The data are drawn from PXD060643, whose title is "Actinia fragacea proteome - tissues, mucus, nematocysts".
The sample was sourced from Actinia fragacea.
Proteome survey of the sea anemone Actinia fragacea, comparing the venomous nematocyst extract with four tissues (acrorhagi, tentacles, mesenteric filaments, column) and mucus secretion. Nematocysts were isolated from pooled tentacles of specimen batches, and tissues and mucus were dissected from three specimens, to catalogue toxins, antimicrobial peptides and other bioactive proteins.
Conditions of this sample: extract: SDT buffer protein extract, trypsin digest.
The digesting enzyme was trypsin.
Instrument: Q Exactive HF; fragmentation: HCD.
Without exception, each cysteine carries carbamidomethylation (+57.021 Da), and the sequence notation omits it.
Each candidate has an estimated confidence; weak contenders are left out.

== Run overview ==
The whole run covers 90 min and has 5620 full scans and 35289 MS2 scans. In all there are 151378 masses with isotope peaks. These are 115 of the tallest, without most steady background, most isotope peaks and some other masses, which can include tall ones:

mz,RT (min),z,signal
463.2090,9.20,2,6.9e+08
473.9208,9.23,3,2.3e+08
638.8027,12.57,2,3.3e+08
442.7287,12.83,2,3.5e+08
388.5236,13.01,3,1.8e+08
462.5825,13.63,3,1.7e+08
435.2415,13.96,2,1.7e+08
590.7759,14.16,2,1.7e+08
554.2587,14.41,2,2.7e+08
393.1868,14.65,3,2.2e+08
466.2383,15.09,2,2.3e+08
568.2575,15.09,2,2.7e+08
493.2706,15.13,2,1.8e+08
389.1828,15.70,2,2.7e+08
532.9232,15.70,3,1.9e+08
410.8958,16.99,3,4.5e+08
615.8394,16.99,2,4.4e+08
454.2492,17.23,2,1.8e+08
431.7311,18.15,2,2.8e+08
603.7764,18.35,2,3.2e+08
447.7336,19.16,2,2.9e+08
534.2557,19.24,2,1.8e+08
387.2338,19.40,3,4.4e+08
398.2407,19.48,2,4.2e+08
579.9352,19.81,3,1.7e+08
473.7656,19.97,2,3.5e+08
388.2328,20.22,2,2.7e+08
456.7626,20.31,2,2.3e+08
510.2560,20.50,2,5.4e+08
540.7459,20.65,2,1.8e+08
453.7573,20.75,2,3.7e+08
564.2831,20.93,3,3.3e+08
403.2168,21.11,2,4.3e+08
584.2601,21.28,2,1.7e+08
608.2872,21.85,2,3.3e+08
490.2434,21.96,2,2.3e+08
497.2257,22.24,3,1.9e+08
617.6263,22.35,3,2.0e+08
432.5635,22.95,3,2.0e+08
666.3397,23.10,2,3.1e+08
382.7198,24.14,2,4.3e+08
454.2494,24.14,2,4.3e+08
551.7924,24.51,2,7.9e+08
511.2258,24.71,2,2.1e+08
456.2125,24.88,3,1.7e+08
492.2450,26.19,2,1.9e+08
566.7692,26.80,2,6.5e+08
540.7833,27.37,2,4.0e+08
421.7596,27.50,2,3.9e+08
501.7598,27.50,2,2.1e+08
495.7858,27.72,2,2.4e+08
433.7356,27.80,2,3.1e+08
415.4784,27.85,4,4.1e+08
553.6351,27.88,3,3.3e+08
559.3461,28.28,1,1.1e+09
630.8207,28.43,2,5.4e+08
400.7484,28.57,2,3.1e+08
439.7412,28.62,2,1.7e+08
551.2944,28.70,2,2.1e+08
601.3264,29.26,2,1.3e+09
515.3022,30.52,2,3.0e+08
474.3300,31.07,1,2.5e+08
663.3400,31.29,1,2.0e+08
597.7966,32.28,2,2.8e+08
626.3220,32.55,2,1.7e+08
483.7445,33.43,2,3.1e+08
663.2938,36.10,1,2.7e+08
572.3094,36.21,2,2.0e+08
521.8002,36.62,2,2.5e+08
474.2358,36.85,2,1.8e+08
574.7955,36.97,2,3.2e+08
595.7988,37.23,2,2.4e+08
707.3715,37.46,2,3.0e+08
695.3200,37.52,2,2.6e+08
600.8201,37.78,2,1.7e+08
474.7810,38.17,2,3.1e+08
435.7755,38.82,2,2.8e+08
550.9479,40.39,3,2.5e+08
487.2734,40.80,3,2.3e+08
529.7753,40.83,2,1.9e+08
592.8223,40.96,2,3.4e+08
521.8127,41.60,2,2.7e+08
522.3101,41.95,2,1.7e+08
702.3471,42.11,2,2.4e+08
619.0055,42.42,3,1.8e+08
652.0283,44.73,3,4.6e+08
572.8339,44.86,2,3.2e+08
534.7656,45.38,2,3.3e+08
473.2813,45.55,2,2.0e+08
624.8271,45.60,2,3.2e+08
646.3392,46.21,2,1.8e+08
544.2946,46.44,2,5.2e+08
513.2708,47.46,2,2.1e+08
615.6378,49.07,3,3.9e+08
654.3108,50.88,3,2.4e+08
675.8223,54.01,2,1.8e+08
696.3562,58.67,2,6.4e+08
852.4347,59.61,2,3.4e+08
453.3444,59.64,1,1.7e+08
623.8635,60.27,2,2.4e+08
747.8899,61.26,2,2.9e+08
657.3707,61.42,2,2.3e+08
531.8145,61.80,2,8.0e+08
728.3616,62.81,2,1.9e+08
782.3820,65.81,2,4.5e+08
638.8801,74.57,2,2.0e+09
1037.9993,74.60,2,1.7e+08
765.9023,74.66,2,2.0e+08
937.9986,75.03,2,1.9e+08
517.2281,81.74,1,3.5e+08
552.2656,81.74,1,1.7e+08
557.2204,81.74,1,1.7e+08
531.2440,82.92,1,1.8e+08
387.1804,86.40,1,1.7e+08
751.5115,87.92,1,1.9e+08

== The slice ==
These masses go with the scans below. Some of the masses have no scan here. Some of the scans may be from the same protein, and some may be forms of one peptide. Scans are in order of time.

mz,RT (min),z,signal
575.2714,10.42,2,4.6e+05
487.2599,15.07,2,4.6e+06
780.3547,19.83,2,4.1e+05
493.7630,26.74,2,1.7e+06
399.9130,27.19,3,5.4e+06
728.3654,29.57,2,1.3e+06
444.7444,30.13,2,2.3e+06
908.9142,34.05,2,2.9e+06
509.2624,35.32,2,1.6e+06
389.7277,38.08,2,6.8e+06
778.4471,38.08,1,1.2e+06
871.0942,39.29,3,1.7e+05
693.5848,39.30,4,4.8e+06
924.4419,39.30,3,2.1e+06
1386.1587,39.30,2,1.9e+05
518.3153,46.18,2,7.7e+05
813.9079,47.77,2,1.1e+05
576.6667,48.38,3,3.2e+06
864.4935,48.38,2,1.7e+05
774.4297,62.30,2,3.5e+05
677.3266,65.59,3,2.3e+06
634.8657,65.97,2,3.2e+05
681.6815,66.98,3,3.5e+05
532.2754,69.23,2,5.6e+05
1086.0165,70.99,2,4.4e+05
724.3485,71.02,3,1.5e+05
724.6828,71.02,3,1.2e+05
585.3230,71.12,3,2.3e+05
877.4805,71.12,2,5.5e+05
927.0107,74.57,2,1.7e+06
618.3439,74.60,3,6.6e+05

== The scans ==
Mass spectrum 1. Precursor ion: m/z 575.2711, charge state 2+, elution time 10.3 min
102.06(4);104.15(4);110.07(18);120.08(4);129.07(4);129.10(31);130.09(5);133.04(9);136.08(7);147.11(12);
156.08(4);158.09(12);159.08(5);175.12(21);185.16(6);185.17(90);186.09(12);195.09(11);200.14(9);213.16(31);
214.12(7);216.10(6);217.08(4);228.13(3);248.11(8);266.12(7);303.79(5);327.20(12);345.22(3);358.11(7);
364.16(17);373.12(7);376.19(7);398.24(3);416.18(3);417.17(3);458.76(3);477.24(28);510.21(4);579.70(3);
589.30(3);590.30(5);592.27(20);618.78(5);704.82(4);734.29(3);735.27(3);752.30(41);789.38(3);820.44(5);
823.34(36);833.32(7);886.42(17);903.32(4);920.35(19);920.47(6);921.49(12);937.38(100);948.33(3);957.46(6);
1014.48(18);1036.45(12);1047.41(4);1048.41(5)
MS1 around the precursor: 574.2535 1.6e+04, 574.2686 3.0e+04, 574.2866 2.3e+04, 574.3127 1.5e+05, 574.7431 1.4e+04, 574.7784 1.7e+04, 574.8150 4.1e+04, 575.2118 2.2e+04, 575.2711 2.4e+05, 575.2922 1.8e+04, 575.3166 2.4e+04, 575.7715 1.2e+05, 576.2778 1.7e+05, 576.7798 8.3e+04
Leading candidate: IVNACDTSNR (99%)
From: alpha-mannosidase (LOC116306334, A0A6P8J3R6, Actinia tenebrosa)
Annotation: immonium C(cam) = 133.04 | y1-17 = 158.09 | y1 = 175.12 | a2 = 185.17 | NA internal = 186.09 | b2 = 213.16 | VN internal = 214.12 | DT internal = 217.08 | b3 = 327.20 | y3 = 376.19 | b4 = 398.24 | y4 = 477.24 | y9-17^2 = 510.21 | y5 = 592.27 | y6-18 = 734.29 | y6-17 = 735.27 | y6 = 752.30 | y7 = 823.34 | y8-17 = 920.35 | y8 = 937.38 | y9 = 1036.45

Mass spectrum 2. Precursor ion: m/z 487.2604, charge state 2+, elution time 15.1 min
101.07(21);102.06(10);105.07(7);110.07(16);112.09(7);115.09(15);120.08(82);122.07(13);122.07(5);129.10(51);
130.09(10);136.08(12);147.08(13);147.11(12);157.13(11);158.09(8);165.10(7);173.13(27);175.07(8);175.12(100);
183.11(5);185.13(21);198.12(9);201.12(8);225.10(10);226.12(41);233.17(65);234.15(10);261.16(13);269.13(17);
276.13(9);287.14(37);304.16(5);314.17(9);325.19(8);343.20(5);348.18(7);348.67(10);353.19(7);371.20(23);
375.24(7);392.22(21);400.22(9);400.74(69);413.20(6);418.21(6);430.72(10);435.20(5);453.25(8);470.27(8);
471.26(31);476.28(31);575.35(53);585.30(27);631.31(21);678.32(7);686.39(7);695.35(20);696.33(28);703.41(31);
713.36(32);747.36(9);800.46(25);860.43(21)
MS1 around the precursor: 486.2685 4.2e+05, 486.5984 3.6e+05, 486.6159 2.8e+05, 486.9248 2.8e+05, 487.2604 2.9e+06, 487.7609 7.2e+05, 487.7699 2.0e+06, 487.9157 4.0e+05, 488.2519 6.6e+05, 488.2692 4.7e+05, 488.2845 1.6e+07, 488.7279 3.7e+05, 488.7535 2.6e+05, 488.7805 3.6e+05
Leading candidate: LFQVDHSK (90%)
From: Mammalian ependymin-related protein 1-like (LOC116299581, A0A6P8I695, Actinia tenebrosa)
Annotation: immonium Q = 101.07 | immonium H = 110.07 | immonium F = 120.08 | y1-18 = 129.10 | y1-17 = 130.09 | y1 = 147.11 | a2 = 233.17 | y2 = 234.15 | b2 = 261.16 | y6-18^2 = 348.18 | y6-17^2 = 348.67 | y3-18 = 353.19 | y3 = 371.20 | y7^2 = 430.72 | b4-17 = 471.26 | y5 = 585.30 | y6-18 = 695.35 | y6-17 = 696.33 | y6 = 713.36 | y7 = 860.43

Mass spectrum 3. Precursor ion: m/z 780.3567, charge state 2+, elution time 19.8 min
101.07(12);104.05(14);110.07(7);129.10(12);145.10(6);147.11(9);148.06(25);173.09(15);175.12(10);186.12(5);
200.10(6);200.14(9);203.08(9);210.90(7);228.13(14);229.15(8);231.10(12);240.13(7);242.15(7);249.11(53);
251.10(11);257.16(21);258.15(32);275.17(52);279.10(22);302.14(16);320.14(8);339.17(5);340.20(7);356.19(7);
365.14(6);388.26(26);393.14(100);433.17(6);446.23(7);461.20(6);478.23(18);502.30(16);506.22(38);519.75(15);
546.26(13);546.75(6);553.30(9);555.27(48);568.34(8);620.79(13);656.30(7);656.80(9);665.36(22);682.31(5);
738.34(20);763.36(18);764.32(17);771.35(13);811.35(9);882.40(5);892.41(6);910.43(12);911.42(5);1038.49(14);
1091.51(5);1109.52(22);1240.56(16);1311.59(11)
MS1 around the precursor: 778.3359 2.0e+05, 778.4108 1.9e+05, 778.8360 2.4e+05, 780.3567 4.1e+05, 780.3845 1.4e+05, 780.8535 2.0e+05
Leading candidate: GKHTEEEVQAMATE (99%)
From: 60S ribosomal protein L26-like (LOC116287113, A0A6P8H2F9, Actinia tenebrosa)
Annotation: immonium Q = 101.07 | immonium M = 104.05 | immonium H = 110.07 | y1 = 148.06 | b2 = 186.12 | y2-18 = 231.10 | y2 = 249.11 | y3-18 = 302.14 | y3 = 320.14 | y4-18 = 433.17 | b9^2 = 519.75 | b10-18^2 = 546.26 | b10-17^2 = 546.75 | b10^2 = 555.27 | b11^2 = 620.79 | b12^2 = 656.30 | b12^2 iso1 = 656.80 | b6 = 682.31 | prec-18^2 = 771.35 | b8-18 = 892.41 | b8 = 910.43 | b9 = 1038.49 | b10-18 = 1091.51 | b10 = 1109.52 | b11 = 1240.56 | b12 = 1311.59

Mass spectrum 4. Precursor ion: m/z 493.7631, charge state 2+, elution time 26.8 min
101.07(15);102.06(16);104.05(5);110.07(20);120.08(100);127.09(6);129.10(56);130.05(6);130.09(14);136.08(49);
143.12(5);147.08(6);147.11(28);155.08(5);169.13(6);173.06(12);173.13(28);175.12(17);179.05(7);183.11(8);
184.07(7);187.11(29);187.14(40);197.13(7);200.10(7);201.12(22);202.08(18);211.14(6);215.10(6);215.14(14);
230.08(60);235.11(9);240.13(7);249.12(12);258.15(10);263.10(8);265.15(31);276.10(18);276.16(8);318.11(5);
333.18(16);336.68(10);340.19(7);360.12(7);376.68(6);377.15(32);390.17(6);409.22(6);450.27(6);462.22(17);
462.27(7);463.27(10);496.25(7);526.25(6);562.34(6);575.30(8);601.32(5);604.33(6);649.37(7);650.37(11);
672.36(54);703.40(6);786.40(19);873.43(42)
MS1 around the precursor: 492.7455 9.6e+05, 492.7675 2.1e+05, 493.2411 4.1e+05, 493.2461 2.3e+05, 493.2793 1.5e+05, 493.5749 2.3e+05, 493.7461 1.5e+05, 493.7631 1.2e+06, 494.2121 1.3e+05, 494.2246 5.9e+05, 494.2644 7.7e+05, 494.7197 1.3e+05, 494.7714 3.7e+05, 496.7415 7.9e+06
Leading candidate: KGEEIPGEK (55%)
From: Sphingosine-1-phosphate phosphatase 2-like (LOC116287559, A0A6P8H3B3, Actinia tenebrosa), if the peptide is right
Annotation: immonium E = 102.06 | y1-18 = 129.10 | y1-17 = 130.09 | y1 = 147.11 | y2-18 = 258.15 | y2 = 276.16 | y3 = 333.18 | y6^2 = 336.68 | y6 = 672.36

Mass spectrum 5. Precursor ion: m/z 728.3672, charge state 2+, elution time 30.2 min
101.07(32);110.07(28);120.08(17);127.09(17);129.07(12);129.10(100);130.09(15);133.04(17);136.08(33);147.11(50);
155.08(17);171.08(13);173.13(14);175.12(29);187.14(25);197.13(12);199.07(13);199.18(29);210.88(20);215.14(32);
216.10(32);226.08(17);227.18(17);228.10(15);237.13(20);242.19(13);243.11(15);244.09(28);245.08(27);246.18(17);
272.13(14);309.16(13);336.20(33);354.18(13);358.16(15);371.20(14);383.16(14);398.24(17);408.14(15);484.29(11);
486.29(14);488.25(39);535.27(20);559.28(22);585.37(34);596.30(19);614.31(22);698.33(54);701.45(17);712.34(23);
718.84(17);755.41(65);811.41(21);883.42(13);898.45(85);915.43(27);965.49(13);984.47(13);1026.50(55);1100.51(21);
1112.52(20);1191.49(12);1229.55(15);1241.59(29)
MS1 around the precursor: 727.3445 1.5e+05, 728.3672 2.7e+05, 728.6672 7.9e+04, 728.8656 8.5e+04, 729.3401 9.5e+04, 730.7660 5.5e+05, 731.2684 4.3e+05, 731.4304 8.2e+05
Leading candidate: LTSQQSIYTCVR (99%)
From: Uncharacterized protein LOC116288135 isoform X1 (LOC116288135, A0A6P8H2V5, Actinia tenebrosa)
Annotation: immonium Q = 101.07 | immonium C(cam) = 133.04 | immonium Y = 136.08 | y1 = 175.12 | a2 = 187.14 | b2-18 = 197.13 | b2 = 215.14 | y4 = 535.27 | y5 = 698.33 | y6 = 811.41 | y7 = 898.45 | y8 = 1026.50 | y10 = 1241.59

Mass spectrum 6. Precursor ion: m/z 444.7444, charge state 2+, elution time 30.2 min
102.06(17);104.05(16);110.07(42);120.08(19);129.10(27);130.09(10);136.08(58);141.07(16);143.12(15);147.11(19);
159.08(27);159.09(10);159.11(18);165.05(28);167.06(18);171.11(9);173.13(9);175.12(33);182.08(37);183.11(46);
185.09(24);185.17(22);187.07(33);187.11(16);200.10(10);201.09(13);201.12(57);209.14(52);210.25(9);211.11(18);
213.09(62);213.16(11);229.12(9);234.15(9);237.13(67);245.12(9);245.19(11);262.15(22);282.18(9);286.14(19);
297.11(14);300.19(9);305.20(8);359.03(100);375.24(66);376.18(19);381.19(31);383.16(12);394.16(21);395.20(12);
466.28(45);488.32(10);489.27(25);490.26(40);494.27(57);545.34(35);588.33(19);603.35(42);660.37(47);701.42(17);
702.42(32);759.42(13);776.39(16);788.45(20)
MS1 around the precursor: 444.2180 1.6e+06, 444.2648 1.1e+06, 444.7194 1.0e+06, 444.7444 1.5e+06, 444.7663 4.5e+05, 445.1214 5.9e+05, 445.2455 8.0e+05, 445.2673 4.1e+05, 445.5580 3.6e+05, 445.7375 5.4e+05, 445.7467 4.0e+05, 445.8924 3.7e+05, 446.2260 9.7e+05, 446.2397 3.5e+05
Leading candidate: GEVIDLSR (99%)
From: Proteasomal ubiquitin receptor ADRM1-A-like isoform X1 (LOC116292149, A0A6P8HFS6, Actinia tenebrosa)
Annotation: immonium E = 102.06 | a2 = 159.08 | y1 = 175.12 | b2 = 187.07 | y2-17 = 245.12 | y2 = 262.15 | b3 = 286.14 | y3 = 375.24 | y4 = 490.26 | y5 = 603.35 | y6 = 702.42
Apparently also in the isolation window: VSLVLNDK, 2+, precursor 444.27. Ions: y1 = 147.11 | b2 = 187.11 | b3 = 300.19 | y3 = 376.18 | y4 = 489.27 | y5 = 588.33 | y6 = 701.42 | y7 = 788.45

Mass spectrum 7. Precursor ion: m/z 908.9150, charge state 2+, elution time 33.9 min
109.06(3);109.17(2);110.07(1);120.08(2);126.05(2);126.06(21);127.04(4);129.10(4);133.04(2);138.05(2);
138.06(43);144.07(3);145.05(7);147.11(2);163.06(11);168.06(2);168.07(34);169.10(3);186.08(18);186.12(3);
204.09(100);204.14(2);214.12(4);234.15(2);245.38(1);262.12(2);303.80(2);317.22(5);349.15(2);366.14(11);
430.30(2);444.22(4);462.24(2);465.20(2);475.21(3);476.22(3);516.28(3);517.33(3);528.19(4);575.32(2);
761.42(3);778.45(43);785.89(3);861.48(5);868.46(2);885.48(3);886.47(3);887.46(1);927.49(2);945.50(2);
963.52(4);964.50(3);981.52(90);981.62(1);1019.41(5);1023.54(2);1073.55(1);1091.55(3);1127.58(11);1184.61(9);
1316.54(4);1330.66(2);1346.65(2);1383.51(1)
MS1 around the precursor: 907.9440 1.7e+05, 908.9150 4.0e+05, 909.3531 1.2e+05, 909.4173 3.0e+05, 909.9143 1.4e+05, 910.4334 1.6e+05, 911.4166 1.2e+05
Leading candidate: N[Glycan:HexNAc2Hex3Fuc1]FSILGK (90%)
From: Mammalian ependymin-related protein 1-like (LOC116299581, A0A6P8I695, Actinia tenebrosa)
Annotation: immonium F = 120.08 | y1-18 = 129.10 | oxonium HexNAc fragment = 138.06 | oxonium HexNAc fragment = 144.07 | y1 = 147.11 | oxonium HexNAc-2H2O = 168.07 | oxonium HexNAc-H2O = 186.08 | y2-18 = 186.12 | oxonium HexNAc = 204.09 | y2 = 204.14 | b2 = 262.12 | y3 = 317.22 | b3 = 349.15 | oxonium HexHexNAc = 366.14 | y4 = 430.30 | b4-18 = 444.22 | b4 = 462.24 | y5 = 517.33 | oxonium Hex2HexNAc = 528.19 | b5 = 575.32 | Y0 = 778.45 | Y1 = 981.52 | Y1+Fuc = 1127.58 | Y2 = 1184.61 | Y2+Fuc = 1330.66 | Y3 = 1346.65

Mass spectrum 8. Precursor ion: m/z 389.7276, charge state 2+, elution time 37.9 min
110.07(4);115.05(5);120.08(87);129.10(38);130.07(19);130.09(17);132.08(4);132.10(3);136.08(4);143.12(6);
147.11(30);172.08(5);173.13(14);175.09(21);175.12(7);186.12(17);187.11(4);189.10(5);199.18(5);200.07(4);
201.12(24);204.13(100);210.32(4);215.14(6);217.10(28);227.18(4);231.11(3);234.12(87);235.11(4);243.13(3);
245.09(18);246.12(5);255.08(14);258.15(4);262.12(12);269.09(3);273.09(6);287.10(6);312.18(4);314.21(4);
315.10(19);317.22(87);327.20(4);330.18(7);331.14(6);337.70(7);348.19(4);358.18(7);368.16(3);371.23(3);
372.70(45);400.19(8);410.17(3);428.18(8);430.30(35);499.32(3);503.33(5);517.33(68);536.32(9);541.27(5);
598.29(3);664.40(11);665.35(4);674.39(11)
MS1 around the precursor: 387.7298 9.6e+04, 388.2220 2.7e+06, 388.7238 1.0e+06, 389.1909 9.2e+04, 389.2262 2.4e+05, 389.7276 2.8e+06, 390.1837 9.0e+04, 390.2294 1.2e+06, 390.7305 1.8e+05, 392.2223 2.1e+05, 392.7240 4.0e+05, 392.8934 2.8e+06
Leading candidate: NFSILGK (99%)
From: Mammalian ependymin-related protein 1-like (LOC116299581, A0A6P8I695, Actinia tenebrosa)
Annotation: immonium F = 120.08 | y1-18 = 129.10 | y1-17 = 130.09 | y1 = 147.11 | SI-28 internal = 173.13 | y2-18 = 186.12 | y2-17 = 187.11 | IL-28 internal = 199.18 | SI internal = 201.12 | y2 = 204.13 | FS-18 internal = 217.10 | IL internal = 227.18 | a2 = 234.12 | FS internal = 235.11 | b2-17 = 245.09 | b2 = 262.12 | SIL internal = 314.21 | y3 = 317.22 | FSI-18 internal = 330.18 | b3-18 = 331.14 | FSI internal = 348.19 | SILG internal = 371.23 | y4 = 430.30 | y5-18 = 499.32 | y5 = 517.33 | y6 = 664.40

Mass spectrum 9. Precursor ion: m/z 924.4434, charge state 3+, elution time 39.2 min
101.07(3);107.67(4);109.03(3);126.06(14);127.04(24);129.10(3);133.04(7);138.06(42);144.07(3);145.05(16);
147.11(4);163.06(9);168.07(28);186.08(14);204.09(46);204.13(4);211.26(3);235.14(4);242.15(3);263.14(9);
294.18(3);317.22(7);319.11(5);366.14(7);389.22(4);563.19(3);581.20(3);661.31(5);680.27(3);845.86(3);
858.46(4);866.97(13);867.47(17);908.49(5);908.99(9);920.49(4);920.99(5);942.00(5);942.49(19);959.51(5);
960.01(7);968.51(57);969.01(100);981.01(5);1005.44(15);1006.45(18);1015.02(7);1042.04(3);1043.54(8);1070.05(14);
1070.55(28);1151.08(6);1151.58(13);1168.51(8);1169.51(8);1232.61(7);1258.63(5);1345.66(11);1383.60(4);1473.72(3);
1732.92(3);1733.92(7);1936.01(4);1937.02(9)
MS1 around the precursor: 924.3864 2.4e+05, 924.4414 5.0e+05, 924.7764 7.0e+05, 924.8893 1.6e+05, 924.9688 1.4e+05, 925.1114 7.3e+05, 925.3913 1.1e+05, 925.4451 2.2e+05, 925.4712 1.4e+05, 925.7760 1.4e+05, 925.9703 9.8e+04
Leading candidate: LFQVDHSKN[Glycan:HexNAc2Hex3Fuc1]FSILGK (90%)
From: Mammalian ependymin-related protein 1-like (LOC116299581, A0A6P8I695, Actinia tenebrosa)
Annotation: immonium Q = 101.07 | y1-18 = 129.10 | oxonium HexNAc fragment = 138.06 | oxonium HexNAc fragment = 144.07 | y1 = 147.11 | oxonium HexNAc-2H2O = 168.07 | oxonium HexNAc-H2O = 186.08 | oxonium HexNAc = 204.09 | y2 = 204.13 | y3 = 317.22 | oxonium HexHexNAc = 366.14 | b3 = 389.22 | Y0^2 = 866.97 | Y0^2 iso1 = 867.47 | Y1^2 = 968.51 | Y1^2 iso1 = 969.01 | Y2^2 = 1070.05 | Y2^2 iso1 = 1070.55 | Y3^2 = 1151.08 | Y3^2 iso1 = 1151.58 | Y0 = 1732.92 | Y1 = 1936.01 | Y1 iso1 = 1937.02

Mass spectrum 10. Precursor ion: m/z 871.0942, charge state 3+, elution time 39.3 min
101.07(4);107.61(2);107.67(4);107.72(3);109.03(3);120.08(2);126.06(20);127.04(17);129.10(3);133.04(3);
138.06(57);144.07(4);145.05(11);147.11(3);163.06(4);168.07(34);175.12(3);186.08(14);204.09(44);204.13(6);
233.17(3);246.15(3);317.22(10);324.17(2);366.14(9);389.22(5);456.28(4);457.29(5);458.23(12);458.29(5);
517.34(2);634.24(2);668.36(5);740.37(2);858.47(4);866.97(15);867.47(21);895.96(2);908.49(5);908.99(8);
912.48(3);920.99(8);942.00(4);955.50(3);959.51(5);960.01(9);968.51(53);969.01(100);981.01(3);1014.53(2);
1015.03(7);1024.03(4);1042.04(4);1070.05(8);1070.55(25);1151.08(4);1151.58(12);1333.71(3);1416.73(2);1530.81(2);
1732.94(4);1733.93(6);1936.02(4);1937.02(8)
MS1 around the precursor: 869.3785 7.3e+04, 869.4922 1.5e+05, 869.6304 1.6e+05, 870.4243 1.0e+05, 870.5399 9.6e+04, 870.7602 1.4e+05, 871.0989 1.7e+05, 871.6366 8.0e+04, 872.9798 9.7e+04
Leading candidate: LFQVDHSKNFSILGK carrying about 876 Da of N-glycan of unsettled composition, taking the precursor as the M+2 isotope peak (90%)
From: Mammalian ependymin-related protein 1-like (LOC116299581, A0A6P8I695, Actinia tenebrosa)
Annotation: immonium Q = 101.07 | immonium F = 120.08 | y1-18 = 129.10 | oxonium HexNAc fragment = 138.06 | oxonium HexNAc fragment = 144.07 | y1 = 147.11 | oxonium HexNAc-2H2O = 168.07 | oxonium HexNAc-H2O = 186.08 | oxonium HexNAc = 204.09 | y2 = 204.13 | a2 = 233.17 | y3 = 317.22 | oxonium HexHexNAc = 366.14 | b3 = 389.22 | y5 = 517.34 | b6 = 740.37 | Y0^2 = 866.97 | Y0^2 iso1 = 867.47 | b8 = 955.50 | Y1^2 = 968.51 | Y1^2 iso1 = 969.01 | Y2^2 = 1070.05 | Y3^2 = 1151.08 | b12 = 1416.73 | Y0 = 1732.94 | Y0 iso1 = 1733.93 | Y1 = 1936.02 | Y1 iso1 = 1937.02

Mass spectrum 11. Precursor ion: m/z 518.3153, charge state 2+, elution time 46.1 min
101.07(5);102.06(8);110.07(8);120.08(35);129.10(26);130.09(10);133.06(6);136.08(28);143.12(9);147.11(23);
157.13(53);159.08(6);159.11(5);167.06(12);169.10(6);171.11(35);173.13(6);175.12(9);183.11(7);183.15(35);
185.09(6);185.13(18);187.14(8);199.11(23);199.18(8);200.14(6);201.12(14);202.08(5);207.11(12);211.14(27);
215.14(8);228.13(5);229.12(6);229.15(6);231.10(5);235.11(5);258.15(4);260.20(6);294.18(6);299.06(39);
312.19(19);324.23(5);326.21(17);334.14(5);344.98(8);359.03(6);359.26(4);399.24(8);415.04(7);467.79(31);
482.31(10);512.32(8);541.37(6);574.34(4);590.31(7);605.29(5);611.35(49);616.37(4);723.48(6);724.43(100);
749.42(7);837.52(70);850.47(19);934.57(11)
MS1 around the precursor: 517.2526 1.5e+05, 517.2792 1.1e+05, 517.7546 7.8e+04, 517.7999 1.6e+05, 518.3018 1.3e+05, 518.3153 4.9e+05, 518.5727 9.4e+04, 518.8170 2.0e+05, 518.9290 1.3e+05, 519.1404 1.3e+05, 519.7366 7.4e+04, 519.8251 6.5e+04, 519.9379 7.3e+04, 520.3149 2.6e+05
Leading candidate: TPLLERPPL (99%)
From: Uncharacterized protein LOC116288380 (LOC116288380, A0A6P8H6A4, Actinia tenebrosa)
Annotation: immonium E = 102.06 | a2 = 171.11 | b2 = 199.11 | y2-18 = 211.14 | y2 = 229.15 | b3-18 = 294.18 | b3 = 312.19 | PLL internal = 324.23 | y3 = 326.21 | LER internal = 399.24 | y8^2 = 467.79 | y4 = 482.31 | LLER internal = 512.32 | y5 = 611.35 | y6 = 724.43 | y7 = 837.52 | y8 = 934.57

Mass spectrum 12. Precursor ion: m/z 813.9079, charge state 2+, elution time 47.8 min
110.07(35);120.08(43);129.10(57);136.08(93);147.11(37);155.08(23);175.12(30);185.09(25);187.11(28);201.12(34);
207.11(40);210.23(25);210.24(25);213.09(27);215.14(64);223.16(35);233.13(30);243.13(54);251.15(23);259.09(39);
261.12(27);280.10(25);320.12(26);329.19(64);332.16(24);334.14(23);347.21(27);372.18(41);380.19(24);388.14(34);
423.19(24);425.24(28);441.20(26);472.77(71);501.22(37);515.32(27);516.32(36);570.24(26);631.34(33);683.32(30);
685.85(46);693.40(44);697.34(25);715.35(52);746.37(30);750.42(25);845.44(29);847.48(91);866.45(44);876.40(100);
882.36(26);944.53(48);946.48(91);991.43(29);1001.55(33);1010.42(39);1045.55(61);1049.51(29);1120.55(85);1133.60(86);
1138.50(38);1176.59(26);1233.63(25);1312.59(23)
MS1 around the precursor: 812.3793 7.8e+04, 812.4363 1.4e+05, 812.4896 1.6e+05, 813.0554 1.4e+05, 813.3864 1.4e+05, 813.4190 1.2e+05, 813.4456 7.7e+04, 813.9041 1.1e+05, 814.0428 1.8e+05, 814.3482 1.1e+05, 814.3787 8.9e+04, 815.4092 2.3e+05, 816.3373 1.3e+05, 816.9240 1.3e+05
Leading candidate: VSYTMVTVDGDNVVK (99%)
From: Uncharacterized protein LOC116298900 (LOC116298900, A0A6P8I7V3, Actinia tenebrosa)
Annotation: y1-18 = 129.10 | immonium Y = 136.08 | y1 = 147.11 | b2 = 187.11 | b3-18 = 332.16 | y6 = 631.34 | y7 = 746.37 | y8 = 845.44 | y9 = 946.48 | y10 = 1045.55 | y11 = 1176.59

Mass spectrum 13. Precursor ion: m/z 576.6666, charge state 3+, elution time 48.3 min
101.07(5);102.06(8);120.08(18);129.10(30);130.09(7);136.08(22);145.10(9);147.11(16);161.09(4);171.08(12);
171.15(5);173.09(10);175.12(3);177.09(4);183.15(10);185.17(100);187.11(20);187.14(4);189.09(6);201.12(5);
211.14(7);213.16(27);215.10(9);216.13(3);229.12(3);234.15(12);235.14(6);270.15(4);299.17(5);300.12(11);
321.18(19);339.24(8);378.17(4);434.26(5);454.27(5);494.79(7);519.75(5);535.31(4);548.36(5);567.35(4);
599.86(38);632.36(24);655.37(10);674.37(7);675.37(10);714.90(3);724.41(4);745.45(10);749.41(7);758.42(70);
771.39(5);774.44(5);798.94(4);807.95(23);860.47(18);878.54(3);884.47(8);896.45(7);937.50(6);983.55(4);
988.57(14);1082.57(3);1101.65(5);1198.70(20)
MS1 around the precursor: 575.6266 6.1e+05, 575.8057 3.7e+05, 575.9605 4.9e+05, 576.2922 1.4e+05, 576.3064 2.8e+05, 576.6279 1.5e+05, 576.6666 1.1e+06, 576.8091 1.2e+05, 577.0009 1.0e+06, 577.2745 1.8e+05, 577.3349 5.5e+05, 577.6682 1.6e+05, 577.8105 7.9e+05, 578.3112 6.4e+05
Leading candidate: IVSTEPLKDLPTLSSK (99%)
From: Dynactin subunit 3-like isoform X1 (LOC116286714, A0A6P8H9J6, Actinia tenebrosa)
Annotation: immonium E = 102.06 | y1-18 = 129.10 | y1-17 = 130.09 | y1 = 147.11 | y3^2 = 161.09 | ST-18 internal = 171.08 | PL-28 internal = 183.15 | a2 = 185.17 | VS internal = 187.11 | ST internal = 189.09 | LS internal = 201.12 | PL internal = 211.14 | b2 = 213.16 | y2-18 = 216.13 | DL internal = 229.12 | y2 = 234.15 | y3 = 321.18 | PLK internal = 339.24 | y4 = 434.26 | PLKD internal = 454.27 | y9^2 = 494.79 | y5 = 535.31 | PLKDL internal = 567.35 | y11^2 = 599.86 | y6 = 632.36 | y12-18^2 = 655.37 | y13^2 = 714.90 | y7 = 745.45 | y14-18^2 = 749.41 | y14^2 = 758.42 | y15-18^2 = 798.94 | y15^2 = 807.95 | y8 = 860.47 | b9 = 983.55 | y9 = 988.57 | y10 = 1101.65 | y11 = 1198.70

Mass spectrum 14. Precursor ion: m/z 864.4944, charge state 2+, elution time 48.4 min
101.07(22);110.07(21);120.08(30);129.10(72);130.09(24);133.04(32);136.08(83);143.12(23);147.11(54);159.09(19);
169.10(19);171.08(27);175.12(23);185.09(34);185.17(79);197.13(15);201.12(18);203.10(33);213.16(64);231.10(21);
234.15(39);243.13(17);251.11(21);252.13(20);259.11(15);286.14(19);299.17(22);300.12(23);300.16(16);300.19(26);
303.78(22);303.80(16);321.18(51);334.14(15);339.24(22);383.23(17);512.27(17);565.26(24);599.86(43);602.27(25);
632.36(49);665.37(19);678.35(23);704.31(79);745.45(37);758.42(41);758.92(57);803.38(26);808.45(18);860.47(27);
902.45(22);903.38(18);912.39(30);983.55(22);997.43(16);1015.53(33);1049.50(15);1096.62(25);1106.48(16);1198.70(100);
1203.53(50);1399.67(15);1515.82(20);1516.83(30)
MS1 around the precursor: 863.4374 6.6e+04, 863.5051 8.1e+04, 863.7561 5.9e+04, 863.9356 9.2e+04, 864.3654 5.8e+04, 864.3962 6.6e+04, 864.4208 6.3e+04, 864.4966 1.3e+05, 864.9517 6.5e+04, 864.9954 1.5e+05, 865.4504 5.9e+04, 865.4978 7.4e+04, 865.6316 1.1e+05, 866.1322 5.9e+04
Same neutral mass as scan 13, at another charge and at about the same time. Shared peaks include that scan's y2, y3, y6, y7, y8, y11, y11^2 and y14^2.
Leading candidate: IVSTEPLKDLPTLSSK (99%)
From: Dynactin subunit 3-like isoform X1 (LOC116286714, A0A6P8H9J6, Actinia tenebrosa)
Annotation: y1-18 = 129.10 | y1-17 = 130.09 | y1 = 147.11 | a2 = 185.17 | b2 = 213.16 | y2 = 234.15 | b3 = 300.19 | y3 = 321.18 | PLK internal = 339.24 | b4-18 = 383.23 | b5-18 = 512.27 | y11^2 = 599.86 | y6 = 632.36 | y7 = 745.45 | y14^2 = 758.42 | y14^2 iso1 = 758.92 | y8 = 860.47 | b9 = 983.55 | b10 = 1096.62 | y11 = 1198.70 | y14 = 1515.82 | y14 iso1 = 1516.83

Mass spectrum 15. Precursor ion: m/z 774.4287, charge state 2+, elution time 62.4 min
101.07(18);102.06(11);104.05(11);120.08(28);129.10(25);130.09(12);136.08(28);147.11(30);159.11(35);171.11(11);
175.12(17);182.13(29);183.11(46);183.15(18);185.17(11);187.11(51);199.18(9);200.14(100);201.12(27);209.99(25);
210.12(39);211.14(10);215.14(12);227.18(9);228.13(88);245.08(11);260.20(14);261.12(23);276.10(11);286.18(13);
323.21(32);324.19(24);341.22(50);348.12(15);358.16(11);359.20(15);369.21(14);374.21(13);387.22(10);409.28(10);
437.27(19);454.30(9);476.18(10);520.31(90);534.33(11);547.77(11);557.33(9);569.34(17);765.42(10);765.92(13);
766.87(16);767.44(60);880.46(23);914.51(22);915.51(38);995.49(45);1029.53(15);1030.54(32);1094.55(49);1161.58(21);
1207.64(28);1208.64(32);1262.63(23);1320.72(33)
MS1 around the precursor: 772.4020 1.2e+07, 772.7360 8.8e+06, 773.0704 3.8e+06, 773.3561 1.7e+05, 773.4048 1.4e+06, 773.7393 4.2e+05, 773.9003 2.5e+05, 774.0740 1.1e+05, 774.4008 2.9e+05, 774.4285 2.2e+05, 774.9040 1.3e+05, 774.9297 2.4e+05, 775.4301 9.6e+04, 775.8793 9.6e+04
Leading candidate: QVIIVDSCLPYIK (99%)
From: alpha-mannosidase (LOC116306334, A0A6P8J3R6, Actinia tenebrosa)
Annotation: a1 = 101.07 | y1-18 = 129.10 | y1-17 = 130.09 | immonium Y = 136.08 | y1 = 147.11 | LP-28 internal = 183.15 | II-28 internal = 199.18 | a2 = 200.14 | b2-18 = 210.12 | LP internal = 211.14 | II internal = 227.18 | b2 = 228.13 | y2 = 260.20 | PY internal = 261.12 | b3-18 = 323.21 | b3-17 = 324.19 | b3 = 341.22 | LPY internal = 374.21 | b4-17 = 437.27 | b4 = 454.30 | DSCL internal = 476.18 | y4 = 520.31 | prec-18^2 = 765.42 | prec-18^2 iso1 = 765.92 | y7 = 880.46 | y8 = 995.49 | y9 = 1094.55 | y10 = 1207.64 | y10 iso1 = 1208.64 | y11 = 1320.72

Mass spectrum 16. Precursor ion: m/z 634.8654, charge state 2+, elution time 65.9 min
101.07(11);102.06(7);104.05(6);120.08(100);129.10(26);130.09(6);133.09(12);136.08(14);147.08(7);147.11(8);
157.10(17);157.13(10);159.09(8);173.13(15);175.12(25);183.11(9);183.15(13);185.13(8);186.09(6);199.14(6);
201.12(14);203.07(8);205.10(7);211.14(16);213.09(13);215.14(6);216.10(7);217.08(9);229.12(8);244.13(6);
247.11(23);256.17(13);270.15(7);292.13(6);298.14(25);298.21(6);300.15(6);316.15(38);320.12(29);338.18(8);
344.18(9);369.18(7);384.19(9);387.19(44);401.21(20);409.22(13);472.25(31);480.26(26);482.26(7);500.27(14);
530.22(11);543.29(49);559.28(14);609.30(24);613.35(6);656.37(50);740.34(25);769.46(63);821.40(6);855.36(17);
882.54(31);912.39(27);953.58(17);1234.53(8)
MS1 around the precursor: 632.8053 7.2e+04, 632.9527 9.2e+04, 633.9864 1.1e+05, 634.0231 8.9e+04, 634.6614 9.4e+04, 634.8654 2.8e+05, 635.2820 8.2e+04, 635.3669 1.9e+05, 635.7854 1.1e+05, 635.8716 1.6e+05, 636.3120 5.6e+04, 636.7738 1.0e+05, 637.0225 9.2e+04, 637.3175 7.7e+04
Leading candidate: DSLAILLAAPER (99%)
From: Uncharacterized protein LOC116303577 (LOC116303577, A0A6P8IRY2, Actinia tenebrosa)
Annotation: immonium E = 102.06 | LA-28 internal = 157.13 | SL-28 internal = 173.13 | y1 = 175.12 | SL-18 internal = 183.11 | LA internal = 185.13 | SL internal = 201.12 | b2 = 203.07 | LAA internal = 256.17 | b3-18 = 298.14 | LAI internal = 298.21 | b3 = 316.15 | b4-18 = 369.18 | y3-17 = 384.19 | b4 = 387.19 | y3 = 401.21 | y4 = 472.25 | b5-18 = 482.26 | b5 = 500.27 | y5 = 543.29 | b6 = 613.35 | y6 = 656.37 | y7 = 769.46 | y8 = 882.54 | y9 = 953.58

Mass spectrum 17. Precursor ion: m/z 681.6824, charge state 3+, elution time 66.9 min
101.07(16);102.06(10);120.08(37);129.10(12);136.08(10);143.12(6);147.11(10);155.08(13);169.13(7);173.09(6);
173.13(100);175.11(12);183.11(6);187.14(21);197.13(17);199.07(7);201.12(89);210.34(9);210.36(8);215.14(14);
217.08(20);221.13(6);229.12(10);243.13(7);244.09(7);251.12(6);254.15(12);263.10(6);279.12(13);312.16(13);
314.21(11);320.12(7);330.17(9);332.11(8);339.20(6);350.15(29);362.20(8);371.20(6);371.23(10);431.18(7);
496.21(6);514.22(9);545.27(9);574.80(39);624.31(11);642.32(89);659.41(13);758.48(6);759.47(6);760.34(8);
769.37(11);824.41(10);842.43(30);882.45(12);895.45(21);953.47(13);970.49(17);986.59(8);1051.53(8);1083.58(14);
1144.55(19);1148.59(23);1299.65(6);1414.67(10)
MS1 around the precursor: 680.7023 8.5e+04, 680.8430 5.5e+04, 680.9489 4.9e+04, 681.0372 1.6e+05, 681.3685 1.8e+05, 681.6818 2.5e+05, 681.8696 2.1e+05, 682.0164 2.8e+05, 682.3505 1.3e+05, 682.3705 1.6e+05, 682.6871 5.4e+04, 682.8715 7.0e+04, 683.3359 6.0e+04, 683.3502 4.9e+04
Leading candidate: SLLSEVDSEIQSLPSSSHK (99%)
From: non-specific protein-tyrosine kinase (LOC116288444, A0A6P8HEN7, Actinia tenebrosa)
Annotation: immonium Q = 101.07 | immonium E = 102.06 | y1-18 = 129.10 | y1 = 147.11 | a2 = 173.13 | b2-18 = 183.11 | SE-18 internal = 199.07 | b2 = 201.12 | EI-28 internal = 215.14 | SE internal = 217.08 | EV internal = 229.12 | EI internal = 243.13 | LSE-18 internal = 312.16 | b3 = 314.21 | LSE internal = 330.17 | DSE internal = 332.11 | y3 = 371.20 | SEVD internal = 431.18 | PSSSH internal = 496.21 | y5 = 545.27 | y6-18 = 624.31 | y6 = 642.32 | y8 = 842.43 | y9-17 = 953.47 | y9 = 970.49 | y10 = 1083.58 | y12 = 1299.65 | y13 = 1414.67

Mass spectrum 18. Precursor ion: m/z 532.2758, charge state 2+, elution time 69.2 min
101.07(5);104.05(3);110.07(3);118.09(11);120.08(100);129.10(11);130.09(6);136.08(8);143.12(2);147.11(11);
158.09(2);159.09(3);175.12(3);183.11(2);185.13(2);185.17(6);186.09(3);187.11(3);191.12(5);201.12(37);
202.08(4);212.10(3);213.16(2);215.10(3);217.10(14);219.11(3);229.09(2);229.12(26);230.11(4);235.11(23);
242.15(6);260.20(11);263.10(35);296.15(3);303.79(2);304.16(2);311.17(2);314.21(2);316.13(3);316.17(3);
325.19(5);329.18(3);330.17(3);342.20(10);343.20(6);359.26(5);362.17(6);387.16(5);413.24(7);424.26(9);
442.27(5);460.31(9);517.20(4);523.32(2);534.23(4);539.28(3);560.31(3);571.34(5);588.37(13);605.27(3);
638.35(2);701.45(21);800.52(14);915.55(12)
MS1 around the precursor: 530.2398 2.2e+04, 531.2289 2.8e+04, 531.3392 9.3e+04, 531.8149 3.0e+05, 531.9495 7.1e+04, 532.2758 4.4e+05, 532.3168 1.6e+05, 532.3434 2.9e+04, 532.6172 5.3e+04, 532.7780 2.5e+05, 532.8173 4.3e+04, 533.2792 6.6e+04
Leading candidate: unassigned

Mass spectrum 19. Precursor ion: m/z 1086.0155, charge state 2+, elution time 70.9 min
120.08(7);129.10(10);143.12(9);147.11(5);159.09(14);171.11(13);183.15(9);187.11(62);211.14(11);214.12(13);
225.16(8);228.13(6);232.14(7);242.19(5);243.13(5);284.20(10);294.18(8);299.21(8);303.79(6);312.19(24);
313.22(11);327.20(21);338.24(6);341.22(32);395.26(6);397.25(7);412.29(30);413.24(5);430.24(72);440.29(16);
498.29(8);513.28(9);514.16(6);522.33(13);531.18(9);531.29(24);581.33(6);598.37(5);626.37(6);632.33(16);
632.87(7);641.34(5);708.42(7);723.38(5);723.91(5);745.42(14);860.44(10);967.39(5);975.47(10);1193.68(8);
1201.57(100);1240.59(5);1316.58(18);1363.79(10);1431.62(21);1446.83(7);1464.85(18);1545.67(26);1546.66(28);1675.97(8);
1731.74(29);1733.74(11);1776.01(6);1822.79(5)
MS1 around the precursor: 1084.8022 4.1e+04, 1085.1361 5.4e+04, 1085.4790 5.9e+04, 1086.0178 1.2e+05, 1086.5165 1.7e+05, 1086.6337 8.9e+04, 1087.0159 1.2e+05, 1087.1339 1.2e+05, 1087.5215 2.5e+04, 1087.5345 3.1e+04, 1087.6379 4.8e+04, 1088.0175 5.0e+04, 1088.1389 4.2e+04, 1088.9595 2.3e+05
Leading candidate: GLLGVWNDDPEDDLTTPTGR (99%)
From: Uncharacterized protein LOC116303577 (LOC116303577, A0A6P8IRY2, Actinia tenebrosa)
Annotation: a2 = 143.12 | immonium W = 159.09 | b2 = 171.11 | y2 = 232.14 | b3 = 284.20 | a4 = 313.22 | b4 = 341.22 | a5 = 412.29 | LTTP internal = 413.24 | y4 = 430.24 | b5 = 440.29 | y5-18 = 513.28 | WNDD internal = 531.18 | y5 = 531.29 | a6 = 598.37 | b6 = 626.37 | y6 = 632.33 | b7-17 = 723.38 | y7 = 745.42 | y8 = 860.44 | y9 = 975.47 | y11 = 1201.57 | y12 = 1316.58 | y13 = 1431.62 | y14 = 1545.67 | y14 iso1 = 1546.66 | y15 = 1731.74

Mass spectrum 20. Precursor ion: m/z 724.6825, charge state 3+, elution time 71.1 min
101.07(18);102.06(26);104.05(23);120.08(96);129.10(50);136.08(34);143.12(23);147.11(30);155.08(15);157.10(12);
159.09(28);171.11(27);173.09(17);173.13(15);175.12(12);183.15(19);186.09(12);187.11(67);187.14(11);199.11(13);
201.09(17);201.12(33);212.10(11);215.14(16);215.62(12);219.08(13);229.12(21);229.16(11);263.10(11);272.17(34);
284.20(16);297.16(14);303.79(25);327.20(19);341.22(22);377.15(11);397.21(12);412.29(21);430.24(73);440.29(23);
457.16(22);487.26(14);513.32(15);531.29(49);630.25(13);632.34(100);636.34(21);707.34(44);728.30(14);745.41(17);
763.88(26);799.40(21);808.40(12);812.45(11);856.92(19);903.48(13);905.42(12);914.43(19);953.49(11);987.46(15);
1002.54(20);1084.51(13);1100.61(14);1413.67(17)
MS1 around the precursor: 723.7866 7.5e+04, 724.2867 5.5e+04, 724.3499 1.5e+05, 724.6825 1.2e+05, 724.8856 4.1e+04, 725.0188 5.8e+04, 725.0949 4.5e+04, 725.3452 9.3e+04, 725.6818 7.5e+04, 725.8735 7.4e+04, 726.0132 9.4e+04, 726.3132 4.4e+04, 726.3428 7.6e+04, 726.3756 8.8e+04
Leading candidate: GLLGVWNDDPEDDLTTPTGR picked at isotope +1 (90%)
From: Uncharacterized protein LOC116303577 (LOC116303577, A0A6P8IRY2, Actinia tenebrosa)
Annotation: immonium E = 102.06 | a2 = 143.12 | immonium W = 159.09 | b2 = 171.11 | y1 = 175.12 | y4^2 = 215.62 | b3 = 284.20 | b4 = 341.22 | a5 = 412.29 | y4 = 430.24 | b5 = 440.29 | DDPE internal = 457.16 | y5 = 531.29 | y6 = 632.34 | y7 = 745.41

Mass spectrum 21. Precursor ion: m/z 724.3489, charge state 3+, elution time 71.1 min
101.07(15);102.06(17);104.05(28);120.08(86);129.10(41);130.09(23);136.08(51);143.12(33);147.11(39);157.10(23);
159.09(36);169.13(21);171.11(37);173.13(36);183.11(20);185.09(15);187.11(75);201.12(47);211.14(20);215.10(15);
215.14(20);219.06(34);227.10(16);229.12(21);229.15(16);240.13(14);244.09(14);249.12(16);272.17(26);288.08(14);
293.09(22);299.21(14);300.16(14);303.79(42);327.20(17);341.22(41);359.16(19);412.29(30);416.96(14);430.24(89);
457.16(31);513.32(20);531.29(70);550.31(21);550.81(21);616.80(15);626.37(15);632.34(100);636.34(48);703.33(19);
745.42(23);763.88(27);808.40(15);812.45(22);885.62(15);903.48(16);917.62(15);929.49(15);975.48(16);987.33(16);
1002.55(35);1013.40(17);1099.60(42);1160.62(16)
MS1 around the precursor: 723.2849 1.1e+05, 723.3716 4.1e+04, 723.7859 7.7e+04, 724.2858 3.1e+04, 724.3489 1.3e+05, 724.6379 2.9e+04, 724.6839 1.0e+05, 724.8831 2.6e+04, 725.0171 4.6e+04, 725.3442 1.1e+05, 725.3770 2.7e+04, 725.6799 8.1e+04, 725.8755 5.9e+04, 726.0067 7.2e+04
The same neutral mass as scan 19, at another charge and at about the same time. Shared peaks include scan 19's b2, b4, b6, y4, y5, y6, y7 and y9.
Leading candidate: GLLGVWNDDPEDDLTTPTGR (90%)
From: Uncharacterized protein LOC116303577 (LOC116303577, A0A6P8IRY2, Actinia tenebrosa)
Annotation: immonium E = 102.06 | a2 = 143.12 | immonium W = 159.09 | b2 = 171.11 | TTP internal = 300.16 | b4 = 341.22 | y4 = 430.24 | DDPE internal = 457.16 | y5 = 531.29 | b6 = 626.37 | y6 = 632.34 | y7 = 745.42 | y9 = 975.48

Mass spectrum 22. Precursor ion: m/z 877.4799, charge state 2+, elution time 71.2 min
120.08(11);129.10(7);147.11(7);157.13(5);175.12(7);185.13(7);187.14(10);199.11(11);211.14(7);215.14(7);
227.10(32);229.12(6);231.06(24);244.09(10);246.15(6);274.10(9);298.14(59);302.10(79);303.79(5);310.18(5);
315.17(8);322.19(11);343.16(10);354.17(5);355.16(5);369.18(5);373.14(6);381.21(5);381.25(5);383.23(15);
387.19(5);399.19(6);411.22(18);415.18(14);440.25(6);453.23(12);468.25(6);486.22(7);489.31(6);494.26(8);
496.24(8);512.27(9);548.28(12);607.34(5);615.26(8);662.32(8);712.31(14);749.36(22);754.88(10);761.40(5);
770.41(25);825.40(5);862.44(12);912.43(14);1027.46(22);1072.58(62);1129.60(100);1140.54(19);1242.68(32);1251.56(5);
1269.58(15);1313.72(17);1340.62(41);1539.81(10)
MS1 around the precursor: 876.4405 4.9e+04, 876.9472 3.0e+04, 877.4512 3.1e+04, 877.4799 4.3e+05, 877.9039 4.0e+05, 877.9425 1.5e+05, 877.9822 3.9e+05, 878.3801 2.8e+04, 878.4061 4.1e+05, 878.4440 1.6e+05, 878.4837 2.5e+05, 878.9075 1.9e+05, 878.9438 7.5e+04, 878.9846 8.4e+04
Leading candidate: LTPEALGPLLSNPEFR (99%)
From: Proteasomal ubiquitin receptor ADRM1-A-like isoform X1 (LOC116292149, A0A6P8HFS6, Actinia tenebrosa)
Annotation: immonium F = 120.08 | y1 = 175.12 | a2 = 187.14 | b2 = 215.14 | PEA internal = 298.14 | LSN internal = 315.17 | y2 = 322.19 | LGPL internal = 381.25 | TPEA internal = 399.19 | PEAL internal = 411.22 | PEALG internal = 468.25 | b5-18 = 494.26 | b5 = 512.27 | y4 = 548.28 | b6-18 = 607.34 | y5 = 662.32 | y6 = 749.36 | y14-18^2 = 761.40 | y14^2 = 770.41 | y7 = 862.44 | y9 = 1072.58 | y10 = 1129.60 | y11 = 1242.68 | y12 = 1313.72 | y14 = 1539.81

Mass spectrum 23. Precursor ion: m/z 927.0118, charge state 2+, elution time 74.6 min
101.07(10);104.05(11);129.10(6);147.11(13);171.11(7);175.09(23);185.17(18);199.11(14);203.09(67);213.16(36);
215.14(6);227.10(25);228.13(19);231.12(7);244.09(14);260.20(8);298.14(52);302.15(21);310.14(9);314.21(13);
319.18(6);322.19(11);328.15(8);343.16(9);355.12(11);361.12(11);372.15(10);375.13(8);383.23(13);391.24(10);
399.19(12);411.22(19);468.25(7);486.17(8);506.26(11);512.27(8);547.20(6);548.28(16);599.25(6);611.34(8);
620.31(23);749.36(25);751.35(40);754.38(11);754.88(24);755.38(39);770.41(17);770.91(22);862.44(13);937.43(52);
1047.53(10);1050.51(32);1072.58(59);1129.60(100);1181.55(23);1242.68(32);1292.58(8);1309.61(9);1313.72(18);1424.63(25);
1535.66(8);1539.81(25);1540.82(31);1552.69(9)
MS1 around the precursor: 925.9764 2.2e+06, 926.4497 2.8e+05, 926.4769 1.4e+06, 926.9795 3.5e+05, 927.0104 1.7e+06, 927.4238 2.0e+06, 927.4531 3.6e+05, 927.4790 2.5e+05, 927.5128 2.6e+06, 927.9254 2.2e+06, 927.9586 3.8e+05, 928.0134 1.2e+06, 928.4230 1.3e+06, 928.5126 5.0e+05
Against scan 22, this peptide measures about 99.06 Da heavier. Recurring here: scan 22's y6, y7, y9, y10, y11, y12, y14 and y14^2. Moved by the same mass: scan 22's b2 to 314.21 (b3 here), b5 to 611.34 (b6 here).
Leading candidate: VLTPEALGPLLSNPEFR (99%)
From: Proteasomal ubiquitin receptor ADRM1-A-like isoform X1 (LOC116292149, A0A6P8HFS6, Actinia tenebrosa)
Annotation: a2 = 185.17 | b2 = 213.16 | PEA internal = 298.14 | TPE-18 internal = 310.14 | b3 = 314.21 | y2 = 322.19 | TPE internal = 328.15 | TPEA internal = 399.19 | PEAL internal = 411.22 | PEALG internal = 468.25 | y4 = 548.28 | b6 = 611.34 | y6 = 749.36 | y14^2 = 770.41 | y14^2 iso1 = 770.91 | y7 = 862.44 | y9 = 1072.58 | y10 = 1129.60 | y11 = 1242.68 | y12 = 1313.72 | y14 = 1539.81 | y14 iso1 = 1540.82

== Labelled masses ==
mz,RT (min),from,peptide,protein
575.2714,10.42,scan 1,IVNACDTSNR,alpha-mannosidase (A0A6P8J3R6)
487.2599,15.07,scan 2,LFQVDHSK,Mammalian ependymin-related protein 1-like (A0A6P8I695)
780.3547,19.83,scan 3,GKHTEEEVQAMATE,60S ribosomal protein L26-like (A0A6P8H2F9)
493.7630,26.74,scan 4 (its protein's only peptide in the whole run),KGEEIPGEK (uncertain),"Sphingosine-1-phosphate phosphatase 2-like (A0A6P8H3B3), if the peptide is right (rests on one peptide)"
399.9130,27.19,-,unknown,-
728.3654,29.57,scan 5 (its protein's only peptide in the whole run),LTSQQSIYTCVR,Uncharacterized protein LOC116288135 isoform X1 (A0A6P8H2V5) (rests on one peptide)
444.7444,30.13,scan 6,GEVIDLSR,Proteasomal ubiquitin receptor ADRM1-A-like isoform X1 (A0A6P8HFS6)
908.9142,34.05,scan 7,N[Glycan:HexNAc2Hex3Fuc1]FSILGK,Mammalian ependymin-related protein 1-like (A0A6P8I695)
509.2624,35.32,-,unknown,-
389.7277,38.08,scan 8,NFSILGK,Mammalian ependymin-related protein 1-like (A0A6P8I695)
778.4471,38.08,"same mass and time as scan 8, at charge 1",NFSILGK,Mammalian ependymin-related protein 1-like (A0A6P8I695)
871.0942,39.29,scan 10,"LFQVDHSKNFSILGK plus an N-glycan near 876 Da; its composition is open, taking the precursor as the M+2 isotope peak",Mammalian ependymin-related protein 1-like (A0A6P8I695)
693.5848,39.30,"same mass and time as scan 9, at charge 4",LFQVDHSKN[Glycan:HexNAc2Hex3Fuc1]FSILGK,Mammalian ependymin-related protein 1-like (A0A6P8I695)
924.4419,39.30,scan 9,LFQVDHSKN[Glycan:HexNAc2Hex3Fuc1]FSILGK,Mammalian ependymin-related protein 1-like (A0A6P8I695)
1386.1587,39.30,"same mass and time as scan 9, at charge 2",LFQVDHSKN[Glycan:HexNAc2Hex3Fuc1]FSILGK,Mammalian ependymin-related protein 1-like (A0A6P8I695)
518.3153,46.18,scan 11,TPLLERPPL,Uncharacterized protein LOC116288380 (A0A6P8H6A4)
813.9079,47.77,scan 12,VSYTMVTVDGDNVVK,Uncharacterized protein LOC116298900 (A0A6P8I7V3)
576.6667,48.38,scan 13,IVSTEPLKDLPTLSSK,Dynactin subunit 3-like isoform X1 (A0A6P8H9J6)
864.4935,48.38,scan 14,IVSTEPLKDLPTLSSK,Dynactin subunit 3-like isoform X1 (A0A6P8H9J6)
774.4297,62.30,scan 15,QVIIVDSCLPYIK,alpha-mannosidase (A0A6P8J3R6)
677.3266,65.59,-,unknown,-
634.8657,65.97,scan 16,DSLAILLAAPER,Uncharacterized protein LOC116303577 (A0A6P8IRY2)
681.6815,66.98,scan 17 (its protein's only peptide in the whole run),SLLSEVDSEIQSLPSSSHK,non-specific protein-tyrosine kinase (A0A6P8HEN7) (rests on one peptide)
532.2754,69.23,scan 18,unknown,-
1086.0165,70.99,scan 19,GLLGVWNDDPEDDLTTPTGR,Uncharacterized protein LOC116303577 (A0A6P8IRY2)
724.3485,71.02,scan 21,GLLGVWNDDPEDDLTTPTGR,Uncharacterized protein LOC116303577 (A0A6P8IRY2)
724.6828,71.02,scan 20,GLLGVWNDDPEDDLTTPTGR picked at isotope +1,Uncharacterized protein LOC116303577 (A0A6P8IRY2)
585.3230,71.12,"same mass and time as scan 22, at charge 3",LTPEALGPLLSNPEFR,Proteasomal ubiquitin receptor ADRM1-A-like isoform X1 (A0A6P8HFS6)
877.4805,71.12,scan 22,LTPEALGPLLSNPEFR,Proteasomal ubiquitin receptor ADRM1-A-like isoform X1 (A0A6P8HFS6)
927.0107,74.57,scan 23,VLTPEALGPLLSNPEFR,Proteasomal ubiquitin receptor ADRM1-A-like isoform X1 (A0A6P8HFS6)
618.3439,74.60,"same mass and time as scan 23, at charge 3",VLTPEALGPLLSNPEFR,Proteasomal ubiquitin receptor ADRM1-A-like isoform X1 (A0A6P8HFS6)

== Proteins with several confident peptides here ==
- Scans 1 and 15: 2 peptides of alpha-mannosidase (LOC116306334, A0A6P8J3R6, Actinia tenebrosa). These scans cover residues 221-230 and 814-826 of its 1062 residues.
- Scans 2, 7, 8, 9 and 10: 3 peptides of Mammalian ependymin-related protein 1-like (LOC116299581, A0A6P8I695, Actinia tenebrosa). These scans cover residues 32-46 of its 209 residues.
- Scans 6, 22 and 23: 3 peptides of Proteasomal ubiquitin receptor ADRM1-A-like isoform X1 (LOC116292149, A0A6P8HFS6, Actinia tenebrosa). These scans cover residues 267-291 of its 411 residues.
- Scans 16, 19, 20 and 21: 2 peptides of Uncharacterized protein LOC116303577 (LOC116303577, A0A6P8IRY2, Actinia tenebrosa). These scans cover residues 1637-1648 and 1655-1674 of its 2268 residues.